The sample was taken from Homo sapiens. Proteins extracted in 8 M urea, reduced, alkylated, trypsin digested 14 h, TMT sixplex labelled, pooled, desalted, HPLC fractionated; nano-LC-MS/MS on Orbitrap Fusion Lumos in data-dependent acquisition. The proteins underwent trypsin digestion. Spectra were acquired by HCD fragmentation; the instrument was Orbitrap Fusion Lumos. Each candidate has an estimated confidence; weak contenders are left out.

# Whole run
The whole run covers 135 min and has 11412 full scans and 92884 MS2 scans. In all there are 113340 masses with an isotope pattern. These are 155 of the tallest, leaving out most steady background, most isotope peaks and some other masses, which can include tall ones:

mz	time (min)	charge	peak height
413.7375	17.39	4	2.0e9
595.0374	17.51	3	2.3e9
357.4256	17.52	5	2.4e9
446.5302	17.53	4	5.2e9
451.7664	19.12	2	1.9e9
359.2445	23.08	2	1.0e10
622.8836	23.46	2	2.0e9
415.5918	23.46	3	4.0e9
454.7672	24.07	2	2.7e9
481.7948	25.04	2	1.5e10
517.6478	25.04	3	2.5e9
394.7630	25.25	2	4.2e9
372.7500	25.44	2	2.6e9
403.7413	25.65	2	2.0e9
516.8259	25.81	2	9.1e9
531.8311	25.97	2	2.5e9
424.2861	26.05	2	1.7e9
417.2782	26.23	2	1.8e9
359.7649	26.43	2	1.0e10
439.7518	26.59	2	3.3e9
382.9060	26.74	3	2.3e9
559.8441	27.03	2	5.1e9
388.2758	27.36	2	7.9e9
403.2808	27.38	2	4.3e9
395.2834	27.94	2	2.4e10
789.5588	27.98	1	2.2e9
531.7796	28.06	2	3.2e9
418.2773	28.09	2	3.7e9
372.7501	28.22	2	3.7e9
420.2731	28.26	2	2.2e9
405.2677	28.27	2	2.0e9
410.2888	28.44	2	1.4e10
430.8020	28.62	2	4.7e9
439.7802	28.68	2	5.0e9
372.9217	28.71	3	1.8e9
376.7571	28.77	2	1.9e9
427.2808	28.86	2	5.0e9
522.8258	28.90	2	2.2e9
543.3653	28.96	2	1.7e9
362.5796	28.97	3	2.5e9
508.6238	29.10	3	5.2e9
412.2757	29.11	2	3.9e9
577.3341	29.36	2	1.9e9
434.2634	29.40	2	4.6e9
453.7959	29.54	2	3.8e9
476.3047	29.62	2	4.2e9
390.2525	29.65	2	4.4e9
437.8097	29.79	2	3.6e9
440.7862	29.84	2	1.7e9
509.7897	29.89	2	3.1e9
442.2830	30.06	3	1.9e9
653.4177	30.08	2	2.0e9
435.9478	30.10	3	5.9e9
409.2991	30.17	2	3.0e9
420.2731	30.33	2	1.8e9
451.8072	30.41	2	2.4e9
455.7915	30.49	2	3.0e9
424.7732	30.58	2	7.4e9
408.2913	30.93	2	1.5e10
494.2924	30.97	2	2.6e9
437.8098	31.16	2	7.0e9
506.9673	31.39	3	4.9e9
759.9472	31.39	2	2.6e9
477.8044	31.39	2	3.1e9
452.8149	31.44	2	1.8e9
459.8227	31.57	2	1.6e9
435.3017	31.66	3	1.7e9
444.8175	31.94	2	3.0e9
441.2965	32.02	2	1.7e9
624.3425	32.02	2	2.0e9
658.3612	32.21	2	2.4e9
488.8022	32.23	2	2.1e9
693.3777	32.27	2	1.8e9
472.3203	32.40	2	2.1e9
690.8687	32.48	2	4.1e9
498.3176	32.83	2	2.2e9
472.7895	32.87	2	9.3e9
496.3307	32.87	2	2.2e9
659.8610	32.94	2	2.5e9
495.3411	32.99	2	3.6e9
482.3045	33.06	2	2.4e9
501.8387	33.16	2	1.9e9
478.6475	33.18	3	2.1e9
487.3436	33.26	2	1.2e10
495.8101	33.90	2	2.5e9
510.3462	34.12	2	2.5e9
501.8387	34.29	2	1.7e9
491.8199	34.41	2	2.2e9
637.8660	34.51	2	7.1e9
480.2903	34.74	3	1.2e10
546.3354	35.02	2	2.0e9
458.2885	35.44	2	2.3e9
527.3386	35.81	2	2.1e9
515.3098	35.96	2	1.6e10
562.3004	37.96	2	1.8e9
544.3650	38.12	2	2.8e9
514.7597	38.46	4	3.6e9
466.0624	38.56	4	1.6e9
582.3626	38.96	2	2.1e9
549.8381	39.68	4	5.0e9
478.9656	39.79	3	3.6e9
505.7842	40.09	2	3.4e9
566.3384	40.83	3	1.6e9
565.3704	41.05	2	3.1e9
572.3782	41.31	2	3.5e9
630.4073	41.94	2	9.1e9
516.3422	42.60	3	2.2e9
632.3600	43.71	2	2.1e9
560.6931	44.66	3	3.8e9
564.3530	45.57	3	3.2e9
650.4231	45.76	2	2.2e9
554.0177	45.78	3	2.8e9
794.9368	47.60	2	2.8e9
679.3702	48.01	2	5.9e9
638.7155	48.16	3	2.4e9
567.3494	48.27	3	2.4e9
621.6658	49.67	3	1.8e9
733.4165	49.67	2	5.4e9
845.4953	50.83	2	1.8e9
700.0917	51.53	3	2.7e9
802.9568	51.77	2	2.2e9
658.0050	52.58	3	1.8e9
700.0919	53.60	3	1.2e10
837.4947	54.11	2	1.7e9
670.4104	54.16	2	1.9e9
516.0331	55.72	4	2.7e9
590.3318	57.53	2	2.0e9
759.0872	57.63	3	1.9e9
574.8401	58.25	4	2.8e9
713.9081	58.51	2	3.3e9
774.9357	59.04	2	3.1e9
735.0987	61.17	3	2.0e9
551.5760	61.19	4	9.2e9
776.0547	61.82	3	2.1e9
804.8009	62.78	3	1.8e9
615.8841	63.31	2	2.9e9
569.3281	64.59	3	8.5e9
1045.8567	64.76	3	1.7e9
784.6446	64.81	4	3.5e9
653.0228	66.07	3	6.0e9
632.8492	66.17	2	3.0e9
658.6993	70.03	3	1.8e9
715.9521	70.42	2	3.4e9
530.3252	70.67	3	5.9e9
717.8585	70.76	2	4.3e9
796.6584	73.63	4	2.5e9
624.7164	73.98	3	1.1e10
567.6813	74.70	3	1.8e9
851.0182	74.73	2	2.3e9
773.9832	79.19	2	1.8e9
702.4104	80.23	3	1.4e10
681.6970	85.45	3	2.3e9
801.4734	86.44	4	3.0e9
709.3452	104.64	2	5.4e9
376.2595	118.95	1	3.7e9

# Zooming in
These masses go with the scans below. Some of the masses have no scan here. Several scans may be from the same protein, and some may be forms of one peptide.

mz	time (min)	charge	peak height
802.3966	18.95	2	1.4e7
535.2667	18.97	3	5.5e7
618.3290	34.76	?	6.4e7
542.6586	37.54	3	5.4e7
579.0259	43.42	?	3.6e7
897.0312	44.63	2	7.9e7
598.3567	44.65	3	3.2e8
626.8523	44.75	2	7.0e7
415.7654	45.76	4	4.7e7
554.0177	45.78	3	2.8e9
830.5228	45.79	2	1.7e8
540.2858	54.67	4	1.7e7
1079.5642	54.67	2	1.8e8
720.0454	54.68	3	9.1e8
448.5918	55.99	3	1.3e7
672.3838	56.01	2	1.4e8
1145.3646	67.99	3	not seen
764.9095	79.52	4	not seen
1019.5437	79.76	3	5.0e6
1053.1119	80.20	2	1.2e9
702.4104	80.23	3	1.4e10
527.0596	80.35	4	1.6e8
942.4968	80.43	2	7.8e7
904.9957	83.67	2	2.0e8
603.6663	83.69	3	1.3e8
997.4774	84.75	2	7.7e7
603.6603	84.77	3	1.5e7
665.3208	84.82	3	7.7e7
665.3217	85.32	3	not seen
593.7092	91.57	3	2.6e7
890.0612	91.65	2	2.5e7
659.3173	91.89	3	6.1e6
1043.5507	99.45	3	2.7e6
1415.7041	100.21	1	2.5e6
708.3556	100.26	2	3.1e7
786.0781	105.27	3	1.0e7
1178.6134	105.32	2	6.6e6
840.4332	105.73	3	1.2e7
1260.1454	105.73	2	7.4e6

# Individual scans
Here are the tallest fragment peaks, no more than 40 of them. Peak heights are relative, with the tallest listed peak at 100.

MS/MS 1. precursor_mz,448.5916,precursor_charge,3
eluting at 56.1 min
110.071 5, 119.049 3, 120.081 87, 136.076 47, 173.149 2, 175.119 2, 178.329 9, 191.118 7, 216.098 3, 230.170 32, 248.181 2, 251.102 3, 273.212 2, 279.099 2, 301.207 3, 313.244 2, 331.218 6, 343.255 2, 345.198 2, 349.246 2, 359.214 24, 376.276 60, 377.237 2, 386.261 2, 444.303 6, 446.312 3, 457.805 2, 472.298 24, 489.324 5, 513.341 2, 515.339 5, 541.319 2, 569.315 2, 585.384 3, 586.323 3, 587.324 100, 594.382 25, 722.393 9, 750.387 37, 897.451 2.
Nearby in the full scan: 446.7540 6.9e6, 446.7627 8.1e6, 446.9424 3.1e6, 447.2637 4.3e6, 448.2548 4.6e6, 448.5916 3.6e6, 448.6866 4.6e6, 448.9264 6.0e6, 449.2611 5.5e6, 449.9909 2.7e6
Assigned peaks:
imm F	120.08
imm Y	136.08
cleaved tag	230.17
internal-DY-28	251.10
internal-DY	279.10
a1	331.22
b1	359.21
y1	376.28
a2	444.30
b2	472.30
b3-18	569.32
b3	587.32
y3	594.38
a4	722.39
b4	750.39
b5	897.45
Sequences that fit:
* (+229.16)-ELDYFAK(+229.16)	fairly confident, 95%

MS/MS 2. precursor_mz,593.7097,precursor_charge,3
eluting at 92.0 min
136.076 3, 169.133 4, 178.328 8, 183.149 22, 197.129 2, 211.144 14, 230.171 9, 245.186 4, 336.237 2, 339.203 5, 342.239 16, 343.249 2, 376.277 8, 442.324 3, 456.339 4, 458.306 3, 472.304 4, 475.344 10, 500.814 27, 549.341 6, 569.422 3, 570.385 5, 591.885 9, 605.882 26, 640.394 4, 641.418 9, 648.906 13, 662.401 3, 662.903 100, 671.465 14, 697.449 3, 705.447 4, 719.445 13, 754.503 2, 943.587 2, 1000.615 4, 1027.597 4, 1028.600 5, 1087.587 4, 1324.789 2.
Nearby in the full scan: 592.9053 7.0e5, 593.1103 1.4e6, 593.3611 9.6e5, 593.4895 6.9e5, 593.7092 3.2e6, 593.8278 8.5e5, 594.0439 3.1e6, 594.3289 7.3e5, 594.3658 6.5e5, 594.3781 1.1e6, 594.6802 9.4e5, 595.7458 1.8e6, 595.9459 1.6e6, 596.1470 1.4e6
Assigned peaks:
internal-PL-28	183.15
internal-PL	211.14
cleaved tag	230.17
y2	245.19
y3	342.24
b5(2+)	472.30
b6(2+)	500.81
b7(2+)	549.34
b8(2+)	605.88
b9(2+)	662.90
b10(2+)	719.45
b6	1000.62
b9	1324.79
Sequences that fit:
* (+229.16)-K(+229.16)EGGLGPLNIPLL	confident, 99%

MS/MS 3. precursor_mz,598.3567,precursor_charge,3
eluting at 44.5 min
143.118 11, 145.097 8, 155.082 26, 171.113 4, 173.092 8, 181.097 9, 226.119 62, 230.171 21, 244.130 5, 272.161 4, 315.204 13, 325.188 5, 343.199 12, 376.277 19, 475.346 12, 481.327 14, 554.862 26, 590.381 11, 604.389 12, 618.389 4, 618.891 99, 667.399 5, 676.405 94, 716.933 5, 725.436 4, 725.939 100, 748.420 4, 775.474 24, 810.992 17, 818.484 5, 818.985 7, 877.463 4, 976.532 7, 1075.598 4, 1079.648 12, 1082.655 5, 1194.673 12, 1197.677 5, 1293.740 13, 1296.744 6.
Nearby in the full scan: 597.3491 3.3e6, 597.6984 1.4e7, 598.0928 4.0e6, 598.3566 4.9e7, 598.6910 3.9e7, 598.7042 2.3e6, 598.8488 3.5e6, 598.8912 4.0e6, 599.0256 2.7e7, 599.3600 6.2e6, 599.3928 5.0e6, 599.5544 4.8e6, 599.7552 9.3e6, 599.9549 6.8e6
Assigned peaks:
internal-AV-28	143.12
a2	145.10
b2-18	155.08
internal-AV	171.11
b2	173.09
b3-18	226.12
cleaved tag	230.17
b3	244.13
internal-TAV	272.16
a4	315.20
b4-18	325.19
b4	343.20
y1	376.28
y2	475.35
y4(2+)	481.33
y5(2+)	554.86
y6(2+)	590.38
y3	604.39
y7(2+)	618.89
y8-18(2+)	667.40
y8(2+)	676.41
y9-18(2+)	716.93
y9(2+)	725.94
y10(2+)	775.47
y11(2+)	810.99
Sequences that fit:
* ATAVVDGAFK(+229.16)EVK(+229.16)	confident, 99%

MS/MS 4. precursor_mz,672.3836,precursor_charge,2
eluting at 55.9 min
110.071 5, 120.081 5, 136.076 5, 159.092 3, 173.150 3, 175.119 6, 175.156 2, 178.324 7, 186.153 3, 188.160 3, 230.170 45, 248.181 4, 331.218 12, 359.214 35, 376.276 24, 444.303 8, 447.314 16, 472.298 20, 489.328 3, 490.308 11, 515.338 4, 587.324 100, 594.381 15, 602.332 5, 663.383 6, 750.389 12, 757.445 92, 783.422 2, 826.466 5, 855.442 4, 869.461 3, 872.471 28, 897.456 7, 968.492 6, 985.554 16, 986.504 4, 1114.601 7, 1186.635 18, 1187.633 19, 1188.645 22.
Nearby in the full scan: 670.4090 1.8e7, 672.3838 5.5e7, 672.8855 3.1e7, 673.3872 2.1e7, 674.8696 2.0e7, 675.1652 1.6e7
The same neutral mass as scan 1, at another charge and at about the same time. Recurring here: that scan's b1, b2, b3, b4, b5, y1 and y3.
Assigned peaks:
imm F	120.08
imm Y	136.08
cleaved tag	230.17
a1	331.22
b1	359.21
y1	376.28
a2	444.30
y2	447.31
b2	472.30
b3	587.32
y3	594.38
p-18(2+)	663.38
b4	750.39
y4	757.45
y5-17	855.44
a5	869.46
y5	872.47
b5	897.46
b6	968.49
y6	985.55
Sequences that fit:
* (+229.16)-ELDYFAK(+229.16)	confident, 99%

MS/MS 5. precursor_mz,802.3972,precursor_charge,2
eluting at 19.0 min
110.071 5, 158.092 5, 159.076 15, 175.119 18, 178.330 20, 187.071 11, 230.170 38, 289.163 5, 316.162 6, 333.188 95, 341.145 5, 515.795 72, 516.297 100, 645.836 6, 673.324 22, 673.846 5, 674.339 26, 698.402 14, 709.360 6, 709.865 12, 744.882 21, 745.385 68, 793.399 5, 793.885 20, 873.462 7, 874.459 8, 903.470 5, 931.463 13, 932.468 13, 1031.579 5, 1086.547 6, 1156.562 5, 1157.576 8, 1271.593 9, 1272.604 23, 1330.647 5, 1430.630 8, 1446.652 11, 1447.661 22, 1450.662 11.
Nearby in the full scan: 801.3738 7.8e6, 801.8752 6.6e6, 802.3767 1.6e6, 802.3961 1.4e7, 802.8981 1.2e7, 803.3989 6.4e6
Assigned peaks:
y1-17	158.09
a2	159.08
y1	175.12
b2	187.07
cleaved tag	230.17
y3-17	316.16
y3	333.19
internal-PGAD	341.15
y8(2+)	515.80
y7	673.32
y12(2+)	673.85
y13(2+)	709.36
y14(2+)	744.88
p-18(2+)	793.40
p-17(2+)	793.89
a8	903.47
b8	931.46
b8 M+1	932.47
b12	1271.59
Sequences that fit:
* DAAGSGDK(+229.16)PGADTGR	confident, 99%

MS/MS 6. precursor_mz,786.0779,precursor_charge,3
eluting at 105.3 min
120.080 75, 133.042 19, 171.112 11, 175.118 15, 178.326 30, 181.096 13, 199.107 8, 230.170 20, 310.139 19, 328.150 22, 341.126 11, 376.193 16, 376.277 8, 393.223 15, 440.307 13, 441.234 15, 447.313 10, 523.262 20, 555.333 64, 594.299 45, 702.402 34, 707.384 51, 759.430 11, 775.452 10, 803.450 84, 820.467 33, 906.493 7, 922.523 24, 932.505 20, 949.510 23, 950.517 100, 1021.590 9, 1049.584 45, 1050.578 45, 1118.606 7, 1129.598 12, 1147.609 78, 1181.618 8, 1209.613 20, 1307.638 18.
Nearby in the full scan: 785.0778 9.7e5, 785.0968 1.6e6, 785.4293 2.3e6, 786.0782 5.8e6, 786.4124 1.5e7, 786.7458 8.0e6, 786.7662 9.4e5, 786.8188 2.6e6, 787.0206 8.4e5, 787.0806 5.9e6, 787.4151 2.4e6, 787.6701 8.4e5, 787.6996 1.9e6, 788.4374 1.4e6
Assigned peaks:
imm F	120.08
imm C(cam)	133.04
internal-PT-28	171.11
y1	175.12
internal-PT-18	181.10
internal-PT	199.11
cleaved tag	230.17
internal-PTE-18	310.14
internal-PTE	328.15
y3	376.19
b2	440.31
internal-PTEI	441.23
y4	523.26
b3	555.33
y5	594.30
b4	702.40
y6	707.38
a5	775.45
b5	803.45
y7	820.47
a6	922.52
b6-18	932.51
y8	949.51
b6	950.52
a7	1021.59
b7	1049.58
y10-18	1129.60
y10	1147.61
a8	1181.62
b8	1209.61
y11	1307.64
Sequences that fit:
* (+229.16)-PLDFTFVC(+57.02)PTEIIAFSNR	confident, 99%

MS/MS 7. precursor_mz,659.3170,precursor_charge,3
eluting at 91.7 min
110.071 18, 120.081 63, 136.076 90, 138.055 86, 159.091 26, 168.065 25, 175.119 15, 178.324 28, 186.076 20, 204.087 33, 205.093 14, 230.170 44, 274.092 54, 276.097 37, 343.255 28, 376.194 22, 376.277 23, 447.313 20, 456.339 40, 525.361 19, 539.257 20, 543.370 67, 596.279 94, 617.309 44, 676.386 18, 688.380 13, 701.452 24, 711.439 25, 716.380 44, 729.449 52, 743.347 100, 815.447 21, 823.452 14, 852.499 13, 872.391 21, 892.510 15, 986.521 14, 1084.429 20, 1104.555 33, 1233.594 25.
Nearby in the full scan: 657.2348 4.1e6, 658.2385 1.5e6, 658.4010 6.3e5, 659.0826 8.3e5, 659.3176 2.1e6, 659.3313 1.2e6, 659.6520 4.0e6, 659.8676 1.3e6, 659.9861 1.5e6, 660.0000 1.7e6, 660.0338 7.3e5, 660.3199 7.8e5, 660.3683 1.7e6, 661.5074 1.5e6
Assigned peaks:
imm F	120.08
imm Y	136.08
imm W	159.09
y1	175.12
cleaved tag	230.17
b1	343.26
y3	376.19
b2	456.34
b3-18	525.36
y4	539.26
b3	543.37
y5	596.28
a4	701.45
b4-18	711.44
b4	729.45
y6	743.35
y7	872.39
b5	892.51
y9	1084.43
b7	1104.56
b8	1233.59
Sequences that fit:
* (+229.16)-LISWYDN(-17.03)EFGYSNR	leaning, 75%

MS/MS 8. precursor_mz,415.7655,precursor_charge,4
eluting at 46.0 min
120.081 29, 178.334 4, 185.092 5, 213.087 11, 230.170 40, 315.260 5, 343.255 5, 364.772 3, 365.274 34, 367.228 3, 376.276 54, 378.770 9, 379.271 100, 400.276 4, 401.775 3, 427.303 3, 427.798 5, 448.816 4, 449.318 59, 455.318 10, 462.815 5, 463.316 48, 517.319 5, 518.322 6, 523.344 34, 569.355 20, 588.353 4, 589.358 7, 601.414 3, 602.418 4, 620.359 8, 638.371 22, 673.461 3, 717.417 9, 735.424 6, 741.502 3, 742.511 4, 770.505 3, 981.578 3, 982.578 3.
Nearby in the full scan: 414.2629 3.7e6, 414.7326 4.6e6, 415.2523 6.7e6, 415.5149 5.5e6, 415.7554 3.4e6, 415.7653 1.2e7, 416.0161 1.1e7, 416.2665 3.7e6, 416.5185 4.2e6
Assigned peaks:
imm F	120.08
internal-PD-28	185.09
internal-PD	213.09
cleaved tag	230.17
a1	315.26
b1	343.26
y1	376.28
b3(2+)	379.27
b2	400.28
b4(2+)	427.80
internal-K(+229.16)P	455.32
b5(2+)	463.32
y2	523.34
b7(2+)	569.36
y3-18	620.36
y3	638.37
y4-18	717.42
y4	735.42
Sequences that fit:
* (+229.16)-IGK(+229.16)PAPDFK(+229.16)	confident, 99%

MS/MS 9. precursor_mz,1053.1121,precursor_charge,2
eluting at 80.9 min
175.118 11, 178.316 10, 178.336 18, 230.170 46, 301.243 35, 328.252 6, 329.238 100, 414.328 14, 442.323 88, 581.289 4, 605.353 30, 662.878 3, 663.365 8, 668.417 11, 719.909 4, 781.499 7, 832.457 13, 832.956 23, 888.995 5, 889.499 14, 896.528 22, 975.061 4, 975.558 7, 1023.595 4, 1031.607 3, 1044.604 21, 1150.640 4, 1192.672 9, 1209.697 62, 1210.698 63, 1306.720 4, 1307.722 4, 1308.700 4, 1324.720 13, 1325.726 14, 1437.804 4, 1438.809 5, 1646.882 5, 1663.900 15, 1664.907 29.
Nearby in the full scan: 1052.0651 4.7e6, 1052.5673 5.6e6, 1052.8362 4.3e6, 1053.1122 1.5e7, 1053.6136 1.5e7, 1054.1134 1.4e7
Assigned peaks:
y1	175.12
cleaved tag	230.17
a1	301.24
b1	329.24
a2	414.33
b2	442.32
y5	581.29
y9(2+)	605.35
b4	668.42
b5	781.50
y13(2+)	832.46
y13(2+) M+1	832.96
y14(2+)	889.00
b6	896.53
p-17(2+)	1044.60
y9-17	1192.67
y9	1209.70
y9 M+1	1210.70
y10-18	1306.72
y10-18 M+1	1307.72
y10	1324.72
y10 M+1	1325.73
y11	1437.80
y11 M+1	1438.81
y13-17	1646.88
y13	1663.90
y13 M+1	1664.91
Sequences that fit:
* (+229.16)-VIPELN(+0.98)GK(+229.16)LTGMAFR	confident, 99%

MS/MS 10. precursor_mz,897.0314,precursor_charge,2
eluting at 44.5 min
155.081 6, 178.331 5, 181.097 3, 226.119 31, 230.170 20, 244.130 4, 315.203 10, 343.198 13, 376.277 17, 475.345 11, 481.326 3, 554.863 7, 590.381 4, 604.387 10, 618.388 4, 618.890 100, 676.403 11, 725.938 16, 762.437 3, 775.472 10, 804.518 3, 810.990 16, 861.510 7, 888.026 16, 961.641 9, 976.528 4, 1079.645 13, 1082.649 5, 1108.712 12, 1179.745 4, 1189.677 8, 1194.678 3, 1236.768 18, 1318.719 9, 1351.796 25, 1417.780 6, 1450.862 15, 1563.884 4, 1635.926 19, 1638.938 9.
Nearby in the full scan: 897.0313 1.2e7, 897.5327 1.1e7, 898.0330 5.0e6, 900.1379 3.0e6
The same neutral mass as scan 3, at another charge and at about the same time. Recurring here: that scan's y2, y3, y6(2+), y7(2+), y8(2+), y9(2+), y10(2+) and y11(2+).
Assigned peaks:
b2-18	155.08
b3-18	226.12
cleaved tag	230.17
b3	244.13
a4	315.20
b4	343.20
y1	376.28
y2	475.35
y6(2+)	590.38
y3	604.39
y7(2+)	618.89
y8(2+)	676.40
y9(2+)	725.94
y10(2+)	775.47
y11(2+)	810.99
y12(2+)	861.51
p-18(2+)	888.03
y4	961.64
y5	1108.71
y6	1179.75
b10	1189.68
y7	1236.77
b11	1318.72
y8	1351.80
b12	1417.78
y9	1450.86
Sequences that fit:
* ATAVVDGAFK(+229.16)EVK(+229.16)	confident, 99%

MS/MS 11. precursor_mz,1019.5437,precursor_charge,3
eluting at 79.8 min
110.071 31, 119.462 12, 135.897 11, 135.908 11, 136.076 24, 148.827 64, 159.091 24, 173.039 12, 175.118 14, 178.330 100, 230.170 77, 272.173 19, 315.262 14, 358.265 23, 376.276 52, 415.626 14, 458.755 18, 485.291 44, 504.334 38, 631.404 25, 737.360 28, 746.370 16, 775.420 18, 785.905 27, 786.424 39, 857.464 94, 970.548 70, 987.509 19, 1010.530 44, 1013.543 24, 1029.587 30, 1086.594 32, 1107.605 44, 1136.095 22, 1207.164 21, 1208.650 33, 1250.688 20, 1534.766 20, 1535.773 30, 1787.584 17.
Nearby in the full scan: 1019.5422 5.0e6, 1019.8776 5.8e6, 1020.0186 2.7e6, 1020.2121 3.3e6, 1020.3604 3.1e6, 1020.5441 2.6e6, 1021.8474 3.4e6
Assigned peaks:
imm H	110.07
imm W	159.09
y1	175.12
cleaved tag	230.17
y2	272.17
b1	358.27
b6(2+)	458.76
y13(2+)	785.91
y6	786.42
y7	857.46
y8	970.55
p-18(3+)	1013.54
b7	1029.59
y9	1107.61
b19(2+)	1136.10
y10	1208.65
Sequences that fit:
* (+229.16)-KLGC(+57.02)EVLGVSVDSQFTHLAWINTPR	leaning, 80%
* K(+229.16)LGC(+57.02)EVLGVSVDSQFTHLAWINTPR	doubtful, 10%
These differ only in where the modification sits.

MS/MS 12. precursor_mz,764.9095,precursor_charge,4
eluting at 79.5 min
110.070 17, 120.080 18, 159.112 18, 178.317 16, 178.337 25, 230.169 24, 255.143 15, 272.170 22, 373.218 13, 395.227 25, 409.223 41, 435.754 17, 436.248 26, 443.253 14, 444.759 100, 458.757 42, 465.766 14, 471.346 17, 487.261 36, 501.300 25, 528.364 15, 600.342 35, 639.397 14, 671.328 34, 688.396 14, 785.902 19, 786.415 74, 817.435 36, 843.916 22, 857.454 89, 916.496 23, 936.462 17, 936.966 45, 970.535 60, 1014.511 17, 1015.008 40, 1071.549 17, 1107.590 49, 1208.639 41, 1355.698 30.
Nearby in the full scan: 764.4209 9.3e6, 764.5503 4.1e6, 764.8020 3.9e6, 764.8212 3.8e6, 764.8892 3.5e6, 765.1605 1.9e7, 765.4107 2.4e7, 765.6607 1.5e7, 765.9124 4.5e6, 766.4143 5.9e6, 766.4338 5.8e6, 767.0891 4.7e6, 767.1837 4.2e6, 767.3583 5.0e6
Assigned peaks:
imm H	110.07
imm F	120.08
cleaved tag	230.17
y2-17	255.14
y2	272.17
y3	373.22
b5(2+)	409.22
b6(2+)	458.76
b2	471.35
y4	487.26
b3	528.36
y5	600.34
b4	688.40
y13(2+)	785.90
y6	786.42
b5	817.44
y7	857.45
b6	916.50
y16(2+)	936.46
y8	970.54
y18(2+)	1014.51
y9	1107.59
y10	1208.64
y11	1355.70
Sequences that fit:
* K(+229.16)LGC(+57.02)EVLGVSVDSQFTHLAWINTPR	fairly confident, 95%

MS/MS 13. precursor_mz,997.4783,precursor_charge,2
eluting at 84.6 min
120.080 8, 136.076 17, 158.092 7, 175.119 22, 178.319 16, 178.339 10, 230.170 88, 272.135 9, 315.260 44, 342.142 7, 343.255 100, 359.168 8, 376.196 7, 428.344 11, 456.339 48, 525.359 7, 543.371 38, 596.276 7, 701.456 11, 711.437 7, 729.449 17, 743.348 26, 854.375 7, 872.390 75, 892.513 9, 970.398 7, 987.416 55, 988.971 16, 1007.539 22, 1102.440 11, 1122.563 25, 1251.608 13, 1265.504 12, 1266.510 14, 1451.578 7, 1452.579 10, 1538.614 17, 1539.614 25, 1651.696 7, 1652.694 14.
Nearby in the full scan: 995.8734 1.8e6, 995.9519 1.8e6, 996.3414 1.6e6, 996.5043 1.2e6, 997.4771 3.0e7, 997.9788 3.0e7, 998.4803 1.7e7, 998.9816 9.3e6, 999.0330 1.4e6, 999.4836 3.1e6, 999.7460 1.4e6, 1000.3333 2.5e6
Assigned peaks:
imm F	120.08
imm Y	136.08
y1-17	158.09
y1	175.12
cleaved tag	230.17
y2-17	272.14
a1	315.26
b1	343.26
y3-17	359.17
y3	376.20
a2	428.34
b2	456.34
b3-18	525.36
b3	543.37
y5	596.28
a4	701.46
b4-18	711.44
b4	729.45
y6	743.35
y7-18	854.38
y7	872.39
b5	892.51
y8-17	970.40
y8	987.42
p-17(2+)	988.97
b6	1007.54
y9	1102.44
b7	1122.56
b8	1251.61
y10	1265.50
y10 M+1	1266.51
y11	1451.58
y11 M+1	1452.58
y12	1538.61
y12 M+1	1539.61
y13	1651.70
y13 M+1	1652.69
Sequences that fit:
* (+229.16)-LISWYDN(+0.98)EFGYSNR	confident, 99%

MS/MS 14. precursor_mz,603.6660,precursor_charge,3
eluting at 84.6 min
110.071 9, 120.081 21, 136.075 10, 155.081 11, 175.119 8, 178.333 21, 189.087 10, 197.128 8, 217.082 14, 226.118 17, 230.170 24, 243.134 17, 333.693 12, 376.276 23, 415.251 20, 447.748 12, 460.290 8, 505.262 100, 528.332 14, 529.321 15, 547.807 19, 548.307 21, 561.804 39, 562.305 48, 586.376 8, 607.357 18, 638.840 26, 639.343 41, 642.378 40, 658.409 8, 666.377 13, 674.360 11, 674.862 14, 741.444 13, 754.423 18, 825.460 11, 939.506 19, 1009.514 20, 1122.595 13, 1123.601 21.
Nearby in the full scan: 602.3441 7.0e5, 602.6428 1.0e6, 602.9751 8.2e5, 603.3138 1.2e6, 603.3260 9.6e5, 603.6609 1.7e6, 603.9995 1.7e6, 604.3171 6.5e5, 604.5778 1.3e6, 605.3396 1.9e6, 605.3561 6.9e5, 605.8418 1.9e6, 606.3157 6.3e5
Assigned peaks:
imm F	120.08
y1	175.12
cleaved tag	230.17
b2	415.25
y4	460.29
b3	528.33
y5	607.36
b4	642.38
b5	741.44
y6	754.42
y7	825.46
y8	939.51
Sequences that fit:
* (+229.16)-ANINVENAFFTLAR	confident, 99%

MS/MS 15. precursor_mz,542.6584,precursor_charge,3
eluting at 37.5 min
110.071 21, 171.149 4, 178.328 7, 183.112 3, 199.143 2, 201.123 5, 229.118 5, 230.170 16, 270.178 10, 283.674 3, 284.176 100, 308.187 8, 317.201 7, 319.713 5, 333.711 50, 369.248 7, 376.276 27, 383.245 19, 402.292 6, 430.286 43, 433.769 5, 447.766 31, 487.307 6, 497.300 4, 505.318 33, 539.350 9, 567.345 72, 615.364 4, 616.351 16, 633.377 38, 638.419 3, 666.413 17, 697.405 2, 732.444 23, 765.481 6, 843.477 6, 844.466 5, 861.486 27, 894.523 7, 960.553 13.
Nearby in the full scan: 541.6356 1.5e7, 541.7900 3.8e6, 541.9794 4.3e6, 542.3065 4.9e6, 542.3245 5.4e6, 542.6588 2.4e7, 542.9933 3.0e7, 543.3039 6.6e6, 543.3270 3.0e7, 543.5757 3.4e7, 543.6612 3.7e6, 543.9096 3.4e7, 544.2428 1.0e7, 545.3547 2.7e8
Assigned peaks:
imm H	110.07
internal-VV-28	171.15
internal-VV	199.14
internal-VE-28	201.12
internal-VE	229.12
cleaved tag	230.17
b3(2+)	284.18
y3-18(2+)	308.19
b1	317.20
b4(2+)	333.71
y1	376.28
b5(2+)	383.25
a2	402.29
b2	430.29
b6(2+)	447.77
y2-18	487.31
b7(2+)	497.30
y2	505.32
a3	539.35
b3	567.35
y3-18	615.36
y3-17	616.35
y3	633.38
a4	638.42
b4	666.41
y4	732.44
b5	765.48
y5-18	843.48
y5-17	844.47
y5	861.49
b6	894.52
y6	960.55
Sequences that fit:
* (+229.16)-SIHVVEVQEK(+229.16)	confident, 99%

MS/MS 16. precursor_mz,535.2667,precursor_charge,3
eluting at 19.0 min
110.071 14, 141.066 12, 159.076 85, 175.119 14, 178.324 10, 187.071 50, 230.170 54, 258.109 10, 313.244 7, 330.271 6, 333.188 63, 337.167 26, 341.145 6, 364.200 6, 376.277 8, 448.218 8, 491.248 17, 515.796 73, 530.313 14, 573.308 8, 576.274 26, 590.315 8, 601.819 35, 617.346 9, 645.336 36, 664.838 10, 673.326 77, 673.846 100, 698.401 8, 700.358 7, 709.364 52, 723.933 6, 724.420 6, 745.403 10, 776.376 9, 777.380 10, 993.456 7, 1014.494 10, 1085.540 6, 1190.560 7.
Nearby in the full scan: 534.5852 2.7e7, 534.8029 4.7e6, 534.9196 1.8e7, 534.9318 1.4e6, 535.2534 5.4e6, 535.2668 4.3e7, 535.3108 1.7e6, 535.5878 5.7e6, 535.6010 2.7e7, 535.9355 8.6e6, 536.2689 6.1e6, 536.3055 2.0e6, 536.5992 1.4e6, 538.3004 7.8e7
Same neutral mass as scan 5, in a different charge state and at about the same time. The peaks in common include scan 5's b2, y1, y3, y7, y8(2+), y12(2+) and y13(2+).
Assigned peaks:
a2	159.08
y1	175.12
b2	187.07
cleaved tag	230.17
b3	258.11
y3	333.19
y7(2+)	337.17
internal-PGAD	341.15
y4	448.22
y8(2+)	515.80
internal-GDK(+229.16)	530.31
y9(2+)	573.31
y6	576.27
y10(2+)	601.82
internal-SGDK(+229.16)	617.35
y11(2+)	645.34
y12-18(2+)	664.84
y7	673.33
y12(2+)	673.85
y13-18(2+)	700.36
y13(2+)	709.36
b10	1085.54
Sequences that fit:
* DAAGSGDK(+229.16)PGADTGR	confident, 99%

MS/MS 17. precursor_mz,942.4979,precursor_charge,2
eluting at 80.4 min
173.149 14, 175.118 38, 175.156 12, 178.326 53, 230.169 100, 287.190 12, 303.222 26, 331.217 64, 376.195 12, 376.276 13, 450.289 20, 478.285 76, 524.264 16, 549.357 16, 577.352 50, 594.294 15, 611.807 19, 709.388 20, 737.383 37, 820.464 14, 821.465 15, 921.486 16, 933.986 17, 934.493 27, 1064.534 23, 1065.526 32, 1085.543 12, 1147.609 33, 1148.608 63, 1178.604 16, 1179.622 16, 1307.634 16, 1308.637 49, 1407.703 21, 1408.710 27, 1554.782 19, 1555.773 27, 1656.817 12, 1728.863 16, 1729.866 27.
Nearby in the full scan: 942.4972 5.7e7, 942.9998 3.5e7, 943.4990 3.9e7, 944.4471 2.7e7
Compared with scan 6, the neutral mass is about 472.23 Da lighter. Shared peaks include scan 6's y1, y3, y5, y7, y10 and y11. Moved by the same mass: that scan's b5 to 331.22 (b1 here), b6 to 478.29 (b2 here), b7 to 577.35 (b3 here), b8 to 737.38 (b4 here).
Assigned peaks:
y1	175.12
cleaved tag	230.17
a1	303.22
b1	331.22
y3	376.20
a2	450.29
b2	478.29
a3	549.36
b3	577.35
y5	594.29
a4	709.39
b4	737.38
y7	820.46
p-17(2+)	933.99
p-17(2+) M+1	934.49
b7	1064.53
y10	1147.61
y11	1307.63
Sequences that fit:
* (+229.16)-TFVC(+57.02)PTEIIAFSNR	confident, 99%

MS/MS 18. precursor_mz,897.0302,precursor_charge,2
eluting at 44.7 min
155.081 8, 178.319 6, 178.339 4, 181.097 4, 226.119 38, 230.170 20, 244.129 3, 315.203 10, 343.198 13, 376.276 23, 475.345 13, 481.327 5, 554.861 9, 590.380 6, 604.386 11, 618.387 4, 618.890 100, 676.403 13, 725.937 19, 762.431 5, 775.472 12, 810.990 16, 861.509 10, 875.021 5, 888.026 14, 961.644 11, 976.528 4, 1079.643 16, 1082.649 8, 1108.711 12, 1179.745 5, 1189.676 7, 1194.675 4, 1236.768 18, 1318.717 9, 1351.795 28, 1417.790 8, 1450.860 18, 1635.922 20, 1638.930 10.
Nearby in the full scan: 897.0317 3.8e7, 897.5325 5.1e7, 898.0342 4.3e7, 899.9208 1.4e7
Same precursor as scan 10 and at about the same time. Recurring here: that scan's y7(2+), y8, y8(2+), y9, y9(2+), y10(2+), y11(2+) and y12(2+).
Assigned peaks:
b2-18	155.08
b3-18	226.12
cleaved tag	230.17
b3	244.13
a4	315.20
b4	343.20
y1	376.28
y2	475.35
y6(2+)	590.38
y3	604.39
y7(2+)	618.89
y8(2+)	676.40
y9(2+)	725.94
y10(2+)	775.47
y11(2+)	810.99
y12(2+)	861.51
p-18(2+)	888.03
y4	961.64
y5	1108.71
y6	1179.75
b10	1189.68
y7	1236.77
b11	1318.72
y8	1351.80
b12	1417.79
y9	1450.86
Sequences that fit:
* ATAVVDGAFK(+229.16)EVK(+229.16)	confident, 99%

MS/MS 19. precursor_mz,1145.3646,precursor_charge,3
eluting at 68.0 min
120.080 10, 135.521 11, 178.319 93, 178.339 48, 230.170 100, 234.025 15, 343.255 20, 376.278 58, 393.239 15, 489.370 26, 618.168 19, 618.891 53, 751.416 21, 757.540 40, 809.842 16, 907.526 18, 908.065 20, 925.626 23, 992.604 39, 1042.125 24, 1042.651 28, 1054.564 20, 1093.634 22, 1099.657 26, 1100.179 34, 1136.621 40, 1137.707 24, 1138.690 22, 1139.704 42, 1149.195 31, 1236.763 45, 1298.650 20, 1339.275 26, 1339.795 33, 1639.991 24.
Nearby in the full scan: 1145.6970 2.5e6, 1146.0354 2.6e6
Compared with scan 10, the neutral mass is about 1641.02 Da heavier. The peaks in common include that scan's y1, y7 and y7(2+).
Assigned peaks:
imm F	120.08
cleaved tag	230.17
b1	343.26
y1	376.28
y7(2+)	618.89
b3	757.54
b5	925.63
b13(2+)	992.60
b15(2+)	1099.66
b7	1137.71
p-17(3+)	1139.70
y15(2+)	1149.20
y7	1236.76
y19(2+)	1339.28
Sequences that fit:
* (+229.16)-IGK(+229.16)PAPDFK(+229.16)ATAVVDGAFK(+229.16)EVK(+229.16)	fairly confident, 90%

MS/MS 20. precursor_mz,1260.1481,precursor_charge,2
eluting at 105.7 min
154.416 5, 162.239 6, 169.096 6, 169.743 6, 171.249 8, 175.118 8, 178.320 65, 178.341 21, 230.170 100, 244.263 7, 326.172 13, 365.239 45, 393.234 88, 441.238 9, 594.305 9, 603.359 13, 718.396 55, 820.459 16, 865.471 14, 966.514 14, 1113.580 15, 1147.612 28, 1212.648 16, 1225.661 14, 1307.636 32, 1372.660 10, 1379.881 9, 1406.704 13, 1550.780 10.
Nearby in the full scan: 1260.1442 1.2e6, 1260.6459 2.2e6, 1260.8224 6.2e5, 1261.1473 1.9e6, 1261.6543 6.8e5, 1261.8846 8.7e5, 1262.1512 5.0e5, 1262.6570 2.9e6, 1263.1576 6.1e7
Against scan 6, the neutral mass is about 163.07 Da heavier. Recurring here: scan 6's y1, y5, y7, y10 and y11. Shifted by that mass: that scan's b3 to 718.40 (b4 here), b4 to 865.47 (b5 here), b5 to 966.51 (b6 here), b6 to 1113.58 (b7 here), b7 to 1212.65 (b8 here).
Assigned peaks:
y1	175.12
cleaved tag	230.17
internal-PLD	326.17
a1	365.24
b1	393.23
y5	594.31
b3	603.36
b4	718.40
y7	820.46
b5	865.47
b6	966.51
b7	1113.58
y10	1147.61
b8	1212.65
y11	1307.64
b9	1372.66
y12	1406.70
Sequences that fit:
* (+229.16)-YPLDFTFVC(+57.02)PTEIIAFSNR	confident, 99%

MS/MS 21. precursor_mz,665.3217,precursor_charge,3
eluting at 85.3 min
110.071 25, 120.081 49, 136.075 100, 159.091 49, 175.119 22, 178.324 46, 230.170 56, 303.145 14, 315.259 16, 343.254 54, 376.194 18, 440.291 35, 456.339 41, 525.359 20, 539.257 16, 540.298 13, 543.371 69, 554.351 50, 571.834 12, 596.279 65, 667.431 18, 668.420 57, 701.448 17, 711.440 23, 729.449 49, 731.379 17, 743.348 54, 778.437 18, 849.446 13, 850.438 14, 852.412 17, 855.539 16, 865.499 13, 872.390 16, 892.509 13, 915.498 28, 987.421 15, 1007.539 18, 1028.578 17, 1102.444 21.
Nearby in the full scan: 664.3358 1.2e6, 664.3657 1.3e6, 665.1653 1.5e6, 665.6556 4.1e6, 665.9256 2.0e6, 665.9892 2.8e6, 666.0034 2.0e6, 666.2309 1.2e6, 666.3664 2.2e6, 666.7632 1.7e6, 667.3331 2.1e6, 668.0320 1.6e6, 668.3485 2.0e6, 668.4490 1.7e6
Same neutral mass as scan 13, in a different charge state. Recurring here: that scan's b6, y1, y3, y5, y6, y7, y8 and y9.
Assigned peaks:
imm F	120.08
imm Y	136.08
imm W	159.09
y1	175.12
cleaved tag	230.17
a1	315.26
b1	343.25
y3	376.19
b2	456.34
b3-18	525.36
y4	539.26
b3	543.37
y5	596.28
b4-18	711.44
b4	729.45
y6	743.35
y7	872.39
b5	892.51
y8	987.42
b6	1007.54
y9	1102.44
Sequences that fit:
* (+229.16)-LISWYDN(+0.98)EFGYSNR	confident, 99%

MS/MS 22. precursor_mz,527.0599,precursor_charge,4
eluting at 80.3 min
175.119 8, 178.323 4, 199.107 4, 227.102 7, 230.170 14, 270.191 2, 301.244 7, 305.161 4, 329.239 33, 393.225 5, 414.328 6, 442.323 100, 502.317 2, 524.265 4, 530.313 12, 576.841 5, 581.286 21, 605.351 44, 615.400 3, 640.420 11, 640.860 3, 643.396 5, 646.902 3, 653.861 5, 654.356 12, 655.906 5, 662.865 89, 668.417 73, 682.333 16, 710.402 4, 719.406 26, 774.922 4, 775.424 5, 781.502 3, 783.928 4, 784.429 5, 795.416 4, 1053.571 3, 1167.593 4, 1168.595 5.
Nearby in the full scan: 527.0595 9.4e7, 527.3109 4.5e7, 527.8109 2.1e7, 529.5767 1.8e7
The same neutral mass as scan 9, in a different charge state. The peaks in common include scan 9's b1, b2, b4, b5, y1, y5 and y9(2+).
Assigned peaks:
y1	175.12
internal-PE-28	199.11
internal-PE	227.10
cleaved tag	230.17
a1	301.24
y2-17	305.16
b1	329.24
y3	393.23
a2	414.33
b2	442.32
y4	524.27
internal-N(+0.98)GK(+229.16)	530.31
y8(2+)	576.84
y5	581.29
y9(2+)	605.35
a4	640.42
internal-LN(+0.98)GK(+229.16)	643.40
b8-18(2+)	646.90
y10-18(2+)	653.86
y10-17(2+)	654.36
b8(2+)	655.91
y10(2+)	662.87
b4	668.42
y6	682.33
y11-18(2+)	710.40
y11(2+)	719.41
y12-18(2+)	774.92
y12-18(2+) M+1	775.42
b5	781.50
y12(2+)	783.93
y12(2+) M+1	784.43
y7	795.42
Sequences that fit:
* (+229.16)-VIPELN(+0.98)GK(+229.16)LTGMAFR	confident, 99%

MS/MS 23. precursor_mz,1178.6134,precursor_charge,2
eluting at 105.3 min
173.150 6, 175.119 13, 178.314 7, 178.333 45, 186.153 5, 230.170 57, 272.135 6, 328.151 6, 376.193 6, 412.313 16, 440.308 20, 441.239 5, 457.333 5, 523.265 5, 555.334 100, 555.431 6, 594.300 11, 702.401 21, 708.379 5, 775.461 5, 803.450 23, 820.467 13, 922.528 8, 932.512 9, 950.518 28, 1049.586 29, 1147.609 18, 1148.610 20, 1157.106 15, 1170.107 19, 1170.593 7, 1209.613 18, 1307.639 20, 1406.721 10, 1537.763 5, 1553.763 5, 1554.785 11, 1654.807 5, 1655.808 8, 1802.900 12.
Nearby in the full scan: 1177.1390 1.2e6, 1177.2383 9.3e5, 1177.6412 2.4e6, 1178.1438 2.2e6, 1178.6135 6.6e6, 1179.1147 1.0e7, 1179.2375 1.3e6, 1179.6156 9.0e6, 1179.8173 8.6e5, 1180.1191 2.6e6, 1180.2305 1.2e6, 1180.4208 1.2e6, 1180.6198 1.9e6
The same neutral mass as scan 6, in a different charge state and at about the same time. Recurring here: that scan's b8, y1, y3, y4, y5, y7, y10 and y11.
Assigned peaks:
y1	175.12
cleaved tag	230.17
y2-17	272.14
internal-PTE	328.15
y3	376.19
a2	412.31
b2	440.31
y4	523.27
b3	555.33
y5	594.30
b4	702.40
b5	803.45
y7	820.47
a6	922.53
b6-18	932.51
b6	950.52
b7	1049.59
y10	1147.61
y10 M+1	1148.61
p-17(2+)	1170.11
b8	1209.61
y11	1307.64
y12	1406.72
Sequences that fit:
* (+229.16)-PLDFTFVC(+57.02)PTEIIAFSNR	confident, 99%

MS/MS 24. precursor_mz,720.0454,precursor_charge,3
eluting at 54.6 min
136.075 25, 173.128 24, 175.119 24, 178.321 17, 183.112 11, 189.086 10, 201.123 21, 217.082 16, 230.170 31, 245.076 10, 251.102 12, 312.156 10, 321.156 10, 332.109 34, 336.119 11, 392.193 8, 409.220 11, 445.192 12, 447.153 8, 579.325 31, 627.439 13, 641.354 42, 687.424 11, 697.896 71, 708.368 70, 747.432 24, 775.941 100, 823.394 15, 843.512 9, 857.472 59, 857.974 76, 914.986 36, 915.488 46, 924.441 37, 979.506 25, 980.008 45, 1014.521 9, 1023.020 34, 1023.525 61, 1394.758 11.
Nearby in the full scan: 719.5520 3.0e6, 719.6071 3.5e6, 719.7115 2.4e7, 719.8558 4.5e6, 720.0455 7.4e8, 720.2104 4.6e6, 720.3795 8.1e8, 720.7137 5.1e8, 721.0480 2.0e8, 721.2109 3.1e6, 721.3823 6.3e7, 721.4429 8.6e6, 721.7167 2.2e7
Assigned peaks:
imm Y	136.08
a2	173.13
y1	175.12
b2-18	183.11
internal-SE-28	189.09
b2	201.12
internal-SE	217.08
cleaved tag	230.17
internal-ED	245.08
b3-18	312.16
y2-17	321.16
internal-SED	332.11
internal-DYG	336.12
y3-17	392.19
y3	409.22
b4	445.19
y5	579.33
internal-GVLK(+229.16)	627.44
y9(2+)	641.35
internal-LK(+229.16)TD	687.42
y10(2+)	697.90
y6	708.37
y11(2+)	747.43
y12(2+)	775.94
y7	823.39
y13(2+)	857.47
y13(2+) M+1	857.97
y14(2+)	914.99
y14(2+) M+1	915.49
y8	924.44
y15(2+)	979.51
y15(2+) M+1	980.01
y16(2+)	1023.02
y16(2+) M+1	1023.53
Sequences that fit:
* LSEDYGVLK(+229.16)TDEGIAYR	confident, 99%

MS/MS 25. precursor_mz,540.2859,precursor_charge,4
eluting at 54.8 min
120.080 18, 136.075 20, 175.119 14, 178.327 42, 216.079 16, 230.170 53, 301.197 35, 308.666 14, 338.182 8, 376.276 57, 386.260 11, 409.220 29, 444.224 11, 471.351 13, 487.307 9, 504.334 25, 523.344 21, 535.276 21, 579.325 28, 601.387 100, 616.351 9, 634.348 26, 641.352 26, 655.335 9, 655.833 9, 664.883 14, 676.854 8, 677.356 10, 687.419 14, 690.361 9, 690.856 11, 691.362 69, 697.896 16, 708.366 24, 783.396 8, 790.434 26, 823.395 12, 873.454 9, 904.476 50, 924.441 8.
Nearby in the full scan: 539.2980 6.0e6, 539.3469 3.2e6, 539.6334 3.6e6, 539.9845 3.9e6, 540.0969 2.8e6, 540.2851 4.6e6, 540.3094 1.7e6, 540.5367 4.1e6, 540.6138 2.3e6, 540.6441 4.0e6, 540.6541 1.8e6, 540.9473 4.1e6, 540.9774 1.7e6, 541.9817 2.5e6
The same neutral mass as scan 24, at another charge and at about the same time. Shared peaks include that scan's y1, y3, y5, y6, y7, y8, y9(2+) and y10(2+).
Assigned peaks:
imm Y	136.08
y1	175.12
cleaved tag	230.17
y2	338.18
y3	409.22
y5	579.33
y9(2+)	641.35
internal-LK(+229.16)TD	687.42
y6-18	690.36
y10(2+)	697.90
y6	708.37
y7	823.40
y8	924.44
Sequences that fit:
* LSEDYGVLK(+229.16)TDEGIAYR	confident, 99%

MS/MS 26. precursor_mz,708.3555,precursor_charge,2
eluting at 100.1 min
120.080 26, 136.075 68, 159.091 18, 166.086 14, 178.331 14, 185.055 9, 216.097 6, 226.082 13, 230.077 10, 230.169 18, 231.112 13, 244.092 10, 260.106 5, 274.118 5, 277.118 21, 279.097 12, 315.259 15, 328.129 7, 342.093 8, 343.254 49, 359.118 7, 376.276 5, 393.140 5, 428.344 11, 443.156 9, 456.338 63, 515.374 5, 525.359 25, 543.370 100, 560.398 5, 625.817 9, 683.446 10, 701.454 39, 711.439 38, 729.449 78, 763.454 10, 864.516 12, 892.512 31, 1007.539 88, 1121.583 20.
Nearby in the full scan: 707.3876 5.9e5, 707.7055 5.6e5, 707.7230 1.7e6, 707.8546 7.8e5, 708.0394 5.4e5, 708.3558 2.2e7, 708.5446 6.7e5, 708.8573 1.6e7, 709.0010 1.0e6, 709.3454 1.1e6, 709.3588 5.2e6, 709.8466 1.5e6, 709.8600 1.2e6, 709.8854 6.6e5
Relative to scan 13, the neutral mass is about 578.25 Da lighter. Shared peaks include that scan's b1, b2, b3, b4, b5 and b6.
Assigned peaks:
imm F	120.08
imm Y	136.08
imm W	159.09
y1	166.09
internal-NE-28	216.10
internal-NE-18	226.08
internal-DN	230.08
cleaved tag	230.17
internal-NE	244.09
internal-SW	274.12
y2-18	277.12
internal-YD	279.10
a1	315.26
b1	343.25
internal-DNE	359.12
internal-YDN	393.14
a2	428.34
b2	456.34
a3	515.37
b3-18	525.36
b3	543.37
a4	701.45
b4-18	711.44
b4	729.45
a5	864.52
b5	892.51
b6	1007.54
b7	1121.58
Sequences that fit:
* (+229.16)-LISWYDNEF	confident, 99%

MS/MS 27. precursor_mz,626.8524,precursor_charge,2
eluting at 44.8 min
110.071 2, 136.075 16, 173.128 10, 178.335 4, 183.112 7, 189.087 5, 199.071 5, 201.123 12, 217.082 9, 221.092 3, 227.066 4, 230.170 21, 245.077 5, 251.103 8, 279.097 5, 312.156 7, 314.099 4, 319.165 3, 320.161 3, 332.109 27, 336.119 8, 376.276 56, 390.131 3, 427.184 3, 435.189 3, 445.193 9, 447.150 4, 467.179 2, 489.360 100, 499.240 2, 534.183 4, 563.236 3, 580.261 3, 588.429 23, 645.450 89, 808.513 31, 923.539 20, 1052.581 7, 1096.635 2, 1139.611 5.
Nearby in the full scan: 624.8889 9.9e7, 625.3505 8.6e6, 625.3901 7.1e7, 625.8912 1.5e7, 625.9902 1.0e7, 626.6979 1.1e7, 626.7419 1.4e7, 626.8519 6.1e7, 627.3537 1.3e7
Assigned peaks:
imm Y	136.08
a2	173.13
b2-18	183.11
internal-SE-28	189.09
internal-SE-18	199.07
b2	201.12
internal-SE	217.08
internal-YG	221.09
internal-ED-18	227.07
cleaved tag	230.17
internal-ED	245.08
internal-DY-28	251.10
internal-DY	279.10
b3-18	312.16
internal-SED-18	314.10
internal-YGV	320.16
internal-SED	332.11
internal-DYG	336.12
y1	376.28
b4-18	427.18
internal-DYGV	435.19
b4	445.19
y2	489.36
y3	588.43
y4	645.45
y5	808.51
y6	923.54
y7	1052.58
y8	1139.61
Sequences that fit:
* LSEDYGVLK(+229.16)	confident, 99%

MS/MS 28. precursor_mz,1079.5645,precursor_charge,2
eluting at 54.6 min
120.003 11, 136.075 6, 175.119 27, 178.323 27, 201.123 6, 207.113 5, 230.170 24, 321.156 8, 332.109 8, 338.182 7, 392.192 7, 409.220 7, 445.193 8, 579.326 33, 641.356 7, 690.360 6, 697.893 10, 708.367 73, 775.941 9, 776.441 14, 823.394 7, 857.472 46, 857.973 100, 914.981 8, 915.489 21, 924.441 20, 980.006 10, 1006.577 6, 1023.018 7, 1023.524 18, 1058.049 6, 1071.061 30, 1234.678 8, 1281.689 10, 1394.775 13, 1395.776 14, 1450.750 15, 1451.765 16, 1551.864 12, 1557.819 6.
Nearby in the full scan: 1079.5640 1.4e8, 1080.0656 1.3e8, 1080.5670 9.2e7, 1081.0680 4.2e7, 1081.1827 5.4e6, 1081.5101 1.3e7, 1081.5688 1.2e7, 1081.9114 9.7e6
The same neutral mass as scan 25, in a different charge state and at about the same time. Recurring here: scan 25's y2, y3, y5, y6, y7, y8, y9(2+) and y10(2+).
Assigned peaks:
imm Y	136.08
y1	175.12
b2	201.12
cleaved tag	230.17
y2-17	321.16
internal-SED	332.11
y2	338.18
y3-17	392.19
y3	409.22
b4	445.19
y5	579.33
y9(2+)	641.36
y6-18	690.36
y10(2+)	697.89
y6	708.37
y12(2+)	775.94
y12(2+) M+1	776.44
y7	823.39
y13(2+)	857.47
y14(2+)	914.98
y8	924.44
y16(2+)	1023.02
p-17(2+)	1071.06
b9	1234.68
y9	1281.69
y10	1394.78
y10 M+1	1395.78
b11	1450.75
b11 M+1	1451.77
Sequences that fit:
* LSEDYGVLK(+229.16)TDEGIAYR	confident, 99%

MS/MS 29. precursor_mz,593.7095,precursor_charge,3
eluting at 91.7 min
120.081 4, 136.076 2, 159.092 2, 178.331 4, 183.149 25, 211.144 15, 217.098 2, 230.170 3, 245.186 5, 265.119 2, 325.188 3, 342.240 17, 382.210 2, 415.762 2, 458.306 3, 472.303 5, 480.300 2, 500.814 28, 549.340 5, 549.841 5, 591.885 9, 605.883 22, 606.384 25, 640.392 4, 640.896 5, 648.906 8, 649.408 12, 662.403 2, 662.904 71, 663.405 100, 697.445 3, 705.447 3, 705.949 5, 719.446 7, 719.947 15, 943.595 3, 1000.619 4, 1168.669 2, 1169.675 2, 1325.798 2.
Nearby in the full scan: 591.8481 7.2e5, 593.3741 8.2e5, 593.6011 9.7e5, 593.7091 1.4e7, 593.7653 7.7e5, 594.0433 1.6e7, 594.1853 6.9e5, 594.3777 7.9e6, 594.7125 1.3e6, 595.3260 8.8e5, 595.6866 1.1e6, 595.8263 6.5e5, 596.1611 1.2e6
The same precursor as scan 2 and at about the same time. Recurring here: that scan's b6, b6(2+), b7(2+), b8(2+), b9(2+), b10(2+), y2 and y3.
Assigned peaks:
cleaved tag	230.17
y2	245.19
internal-PLN	325.19
y3	342.24
internal-GPLN	382.21
b4(2+)	415.76
b5(2+)	472.30
b6(2+)	500.81
b7(2+)	549.34
b7(2+) M+1	549.84
b8(2+)	605.88
b8(2+) M+1	606.38
b9(2+)	662.90
b9(2+) M+1	663.41
b10(2+)	719.45
b5	943.60
b6	1000.62
Sequences that fit:
* (+229.16)-K(+229.16)EGGLGPLNIPLL	confident, 99%

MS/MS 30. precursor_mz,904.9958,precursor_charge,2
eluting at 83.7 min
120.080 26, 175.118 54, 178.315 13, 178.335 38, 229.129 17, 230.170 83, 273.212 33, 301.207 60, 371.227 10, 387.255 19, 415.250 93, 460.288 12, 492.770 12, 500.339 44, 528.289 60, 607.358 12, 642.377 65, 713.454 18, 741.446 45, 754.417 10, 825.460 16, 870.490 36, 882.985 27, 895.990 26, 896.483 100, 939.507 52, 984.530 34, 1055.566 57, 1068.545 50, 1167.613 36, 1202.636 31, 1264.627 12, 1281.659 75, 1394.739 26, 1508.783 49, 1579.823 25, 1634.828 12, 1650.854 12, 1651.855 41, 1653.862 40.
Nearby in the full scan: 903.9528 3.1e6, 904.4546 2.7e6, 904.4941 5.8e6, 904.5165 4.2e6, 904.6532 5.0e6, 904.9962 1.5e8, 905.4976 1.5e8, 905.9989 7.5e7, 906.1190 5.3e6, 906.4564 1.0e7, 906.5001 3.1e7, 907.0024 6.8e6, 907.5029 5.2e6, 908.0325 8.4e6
Same neutral mass as scan 14, at another charge. Recurring here: that scan's b4, b5, y1, y4, y5, y6, y7 and y8.
Assigned peaks:
imm F	120.08
y1	175.12
y2-17	229.13
cleaved tag	230.17
a1	273.21
b1	301.21
a2	387.26
b2	415.25
y4	460.29
a3	500.34
y5	607.36
b4	642.38
a5	713.45
b5	741.45
y6	754.42
y7	825.46
b6	870.49
p-18(2+)	895.99
p-17(2+)	896.48
y8	939.51
b7	984.53
b8	1055.57
y9	1068.55
y10	1167.61
b9	1202.64
y11-17	1264.63
y11	1281.66
y12	1394.74
y13	1508.78
Sequences that fit:
* (+229.16)-ANINVENAFFTLAR	confident, 99%

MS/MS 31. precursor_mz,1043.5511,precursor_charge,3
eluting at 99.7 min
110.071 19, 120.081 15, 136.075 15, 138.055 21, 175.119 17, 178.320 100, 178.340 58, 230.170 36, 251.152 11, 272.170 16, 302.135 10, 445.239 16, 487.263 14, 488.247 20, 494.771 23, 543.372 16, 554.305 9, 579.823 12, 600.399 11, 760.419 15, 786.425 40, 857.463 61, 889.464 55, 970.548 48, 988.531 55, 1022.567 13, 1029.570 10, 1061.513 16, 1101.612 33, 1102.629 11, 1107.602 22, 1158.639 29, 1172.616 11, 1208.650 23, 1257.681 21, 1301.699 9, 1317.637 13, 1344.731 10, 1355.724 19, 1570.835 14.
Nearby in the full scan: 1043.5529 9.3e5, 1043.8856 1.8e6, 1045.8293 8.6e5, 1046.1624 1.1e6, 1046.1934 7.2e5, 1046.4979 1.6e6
Relative to scan 12, this peptide measures about 72.02 Da heavier. Shared peaks include that scan's y2, y4, y6, y7, y8, y9, y10 and y11. Shifted by that mass, divided by the ion's charge: that scan's b2 to 543.37, b3 to 600.40, b4 to 760.42, b5 to 889.46, b5(2+) to 445.24.
Assigned peaks:
imm H	110.07
imm F	120.08
y1	175.12
cleaved tag	230.17
internal-HL	251.15
y2	272.17
internal-SVD	302.14
b5(2+)	445.24
y4	487.26
b6(2+)	494.77
b2	543.37
y9(2+)	554.31
b8(2+)	579.82
b3	600.40
b4	760.42
y6	786.43
y7	857.46
b5	889.46
y8	970.55
b6	988.53
b7	1101.61
y9	1107.60
b8	1158.64
y10	1208.65
b10	1344.73
y11	1355.72
y13	1570.84
Sequences that fit:
* (+229.16)-K(+72.02)LGC(+57.02)EVLGVSVDSQFTHLAWINTPR	leaning, 75%

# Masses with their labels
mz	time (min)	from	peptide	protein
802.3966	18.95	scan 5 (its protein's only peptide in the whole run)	DAAGSGDK(+229.16)PGADTGR	MRPL53 (rests on one peptide)
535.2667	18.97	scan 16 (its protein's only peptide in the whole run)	DAAGSGDK(+229.16)PGADTGR	MRPL53 (rests on one peptide)
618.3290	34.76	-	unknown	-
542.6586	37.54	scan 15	(+229.16)-SIHVVEVQEK(+229.16)	CAPZB
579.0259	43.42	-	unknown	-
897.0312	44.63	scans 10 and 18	ATAVVDGAFK(+229.16)EVK(+229.16)	PRDX2
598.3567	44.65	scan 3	ATAVVDGAFK(+229.16)EVK(+229.16)	PRDX2
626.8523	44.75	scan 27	LSEDYGVLK(+229.16)	PRDX2
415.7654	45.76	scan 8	(+229.16)-IGK(+229.16)PAPDFK(+229.16)	PRDX2
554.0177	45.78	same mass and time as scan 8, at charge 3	(+229.16)-IGK(+229.16)PAPDFK(+229.16)	PRDX2
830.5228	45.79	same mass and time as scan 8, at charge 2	(+229.16)-IGK(+229.16)PAPDFK(+229.16)	PRDX2
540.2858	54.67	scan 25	LSEDYGVLK(+229.16)TDEGIAYR	PRDX2
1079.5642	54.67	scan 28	LSEDYGVLK(+229.16)TDEGIAYR	PRDX2
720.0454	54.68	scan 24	LSEDYGVLK(+229.16)TDEGIAYR	PRDX2
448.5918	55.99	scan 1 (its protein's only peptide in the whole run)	(+229.16)-ELDYFAK(+229.16)	PGK2 (rests on one peptide)
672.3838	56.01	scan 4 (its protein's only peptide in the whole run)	(+229.16)-ELDYFAK(+229.16)	PGK2 (rests on one peptide)
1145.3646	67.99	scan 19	(+229.16)-IGK(+229.16)PAPDFK(+229.16)ATAVVDGAFK(+229.16)EVK(+229.16)	PRDX2
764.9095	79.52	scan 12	K(+229.16)LGC(+57.02)EVLGVSVDSQFTHLAWINTPR	PRDX2
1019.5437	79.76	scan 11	(+229.16)-KLGC(+57.02)EVLGVSVDSQFTHLAWINTPR (site uncertain)	PRDX2
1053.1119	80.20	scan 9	(+229.16)-VIPELN(+0.98)GK(+229.16)LTGMAFR	GAPDH
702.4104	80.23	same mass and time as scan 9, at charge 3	(+229.16)-VIPELN(+0.98)GK(+229.16)LTGMAFR	GAPDH
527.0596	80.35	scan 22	(+229.16)-VIPELN(+0.98)GK(+229.16)LTGMAFR	GAPDH
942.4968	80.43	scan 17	(+229.16)-TFVC(+57.02)PTEIIAFSNR	PRDX2
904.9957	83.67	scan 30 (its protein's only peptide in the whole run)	(+229.16)-ANINVENAFFTLAR	RAB8A (rests on one peptide)
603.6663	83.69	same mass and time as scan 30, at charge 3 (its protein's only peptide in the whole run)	(+229.16)-ANINVENAFFTLAR	RAB8A (rests on one peptide)
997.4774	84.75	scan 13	(+229.16)-LISWYDN(+0.98)EFGYSNR	GAPDH
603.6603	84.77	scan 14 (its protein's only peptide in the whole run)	(+229.16)-ANINVENAFFTLAR	RAB8A (rests on one peptide)
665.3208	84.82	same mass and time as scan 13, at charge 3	(+229.16)-LISWYDN(+0.98)EFGYSNR	GAPDH
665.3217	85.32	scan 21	(+229.16)-LISWYDN(+0.98)EFGYSNR	GAPDH
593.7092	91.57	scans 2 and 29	(+229.16)-K(+229.16)EGGLGPLNIPLL	PRDX2
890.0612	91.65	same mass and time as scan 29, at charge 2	(+229.16)-K(+229.16)EGGLGPLNIPLL	PRDX2
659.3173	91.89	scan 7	(+229.16)-LISWYDN(-17.03)EFGYSNR (uncertain)	GAPDH, if the peptide is right
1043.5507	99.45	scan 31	(+229.16)-K(+72.02)LGC(+57.02)EVLGVSVDSQFTHLAWINTPR (uncertain)	PRDX2, if the peptide is right
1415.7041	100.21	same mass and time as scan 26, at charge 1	(+229.16)-LISWYDNEF	GAPDH
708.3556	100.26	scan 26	(+229.16)-LISWYDNEF	GAPDH
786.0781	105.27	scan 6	(+229.16)-PLDFTFVC(+57.02)PTEIIAFSNR	PRDX2
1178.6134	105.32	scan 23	(+229.16)-PLDFTFVC(+57.02)PTEIIAFSNR	PRDX2
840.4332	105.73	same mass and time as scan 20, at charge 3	(+229.16)-YPLDFTFVC(+57.02)PTEIIAFSNR	PRDX2
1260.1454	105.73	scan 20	(+229.16)-YPLDFTFVC(+57.02)PTEIIAFSNR	PRDX2

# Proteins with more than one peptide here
- Scans 2, 3, 6, 8, 10, 11, 12, 17, 18, 19, 20, 23, 24, 25, 27, 28 and 29: 10 peptides of Peroxiredoxin-2 (PRDX2, P32119). These scans cover residues 8-29, 43-61, 67-104 and 111-127 of its 198 residues. Scan 31 may belong here too.
- Scans 9, 13, 21, 22 and 26: 3 peptides of Glyceraldehyde-3-phosphate dehydrogenase (GAPDH, P04406). These scans cover residues 220-234 and 310-323 of its 335 residues. Scan 7 may belong here too.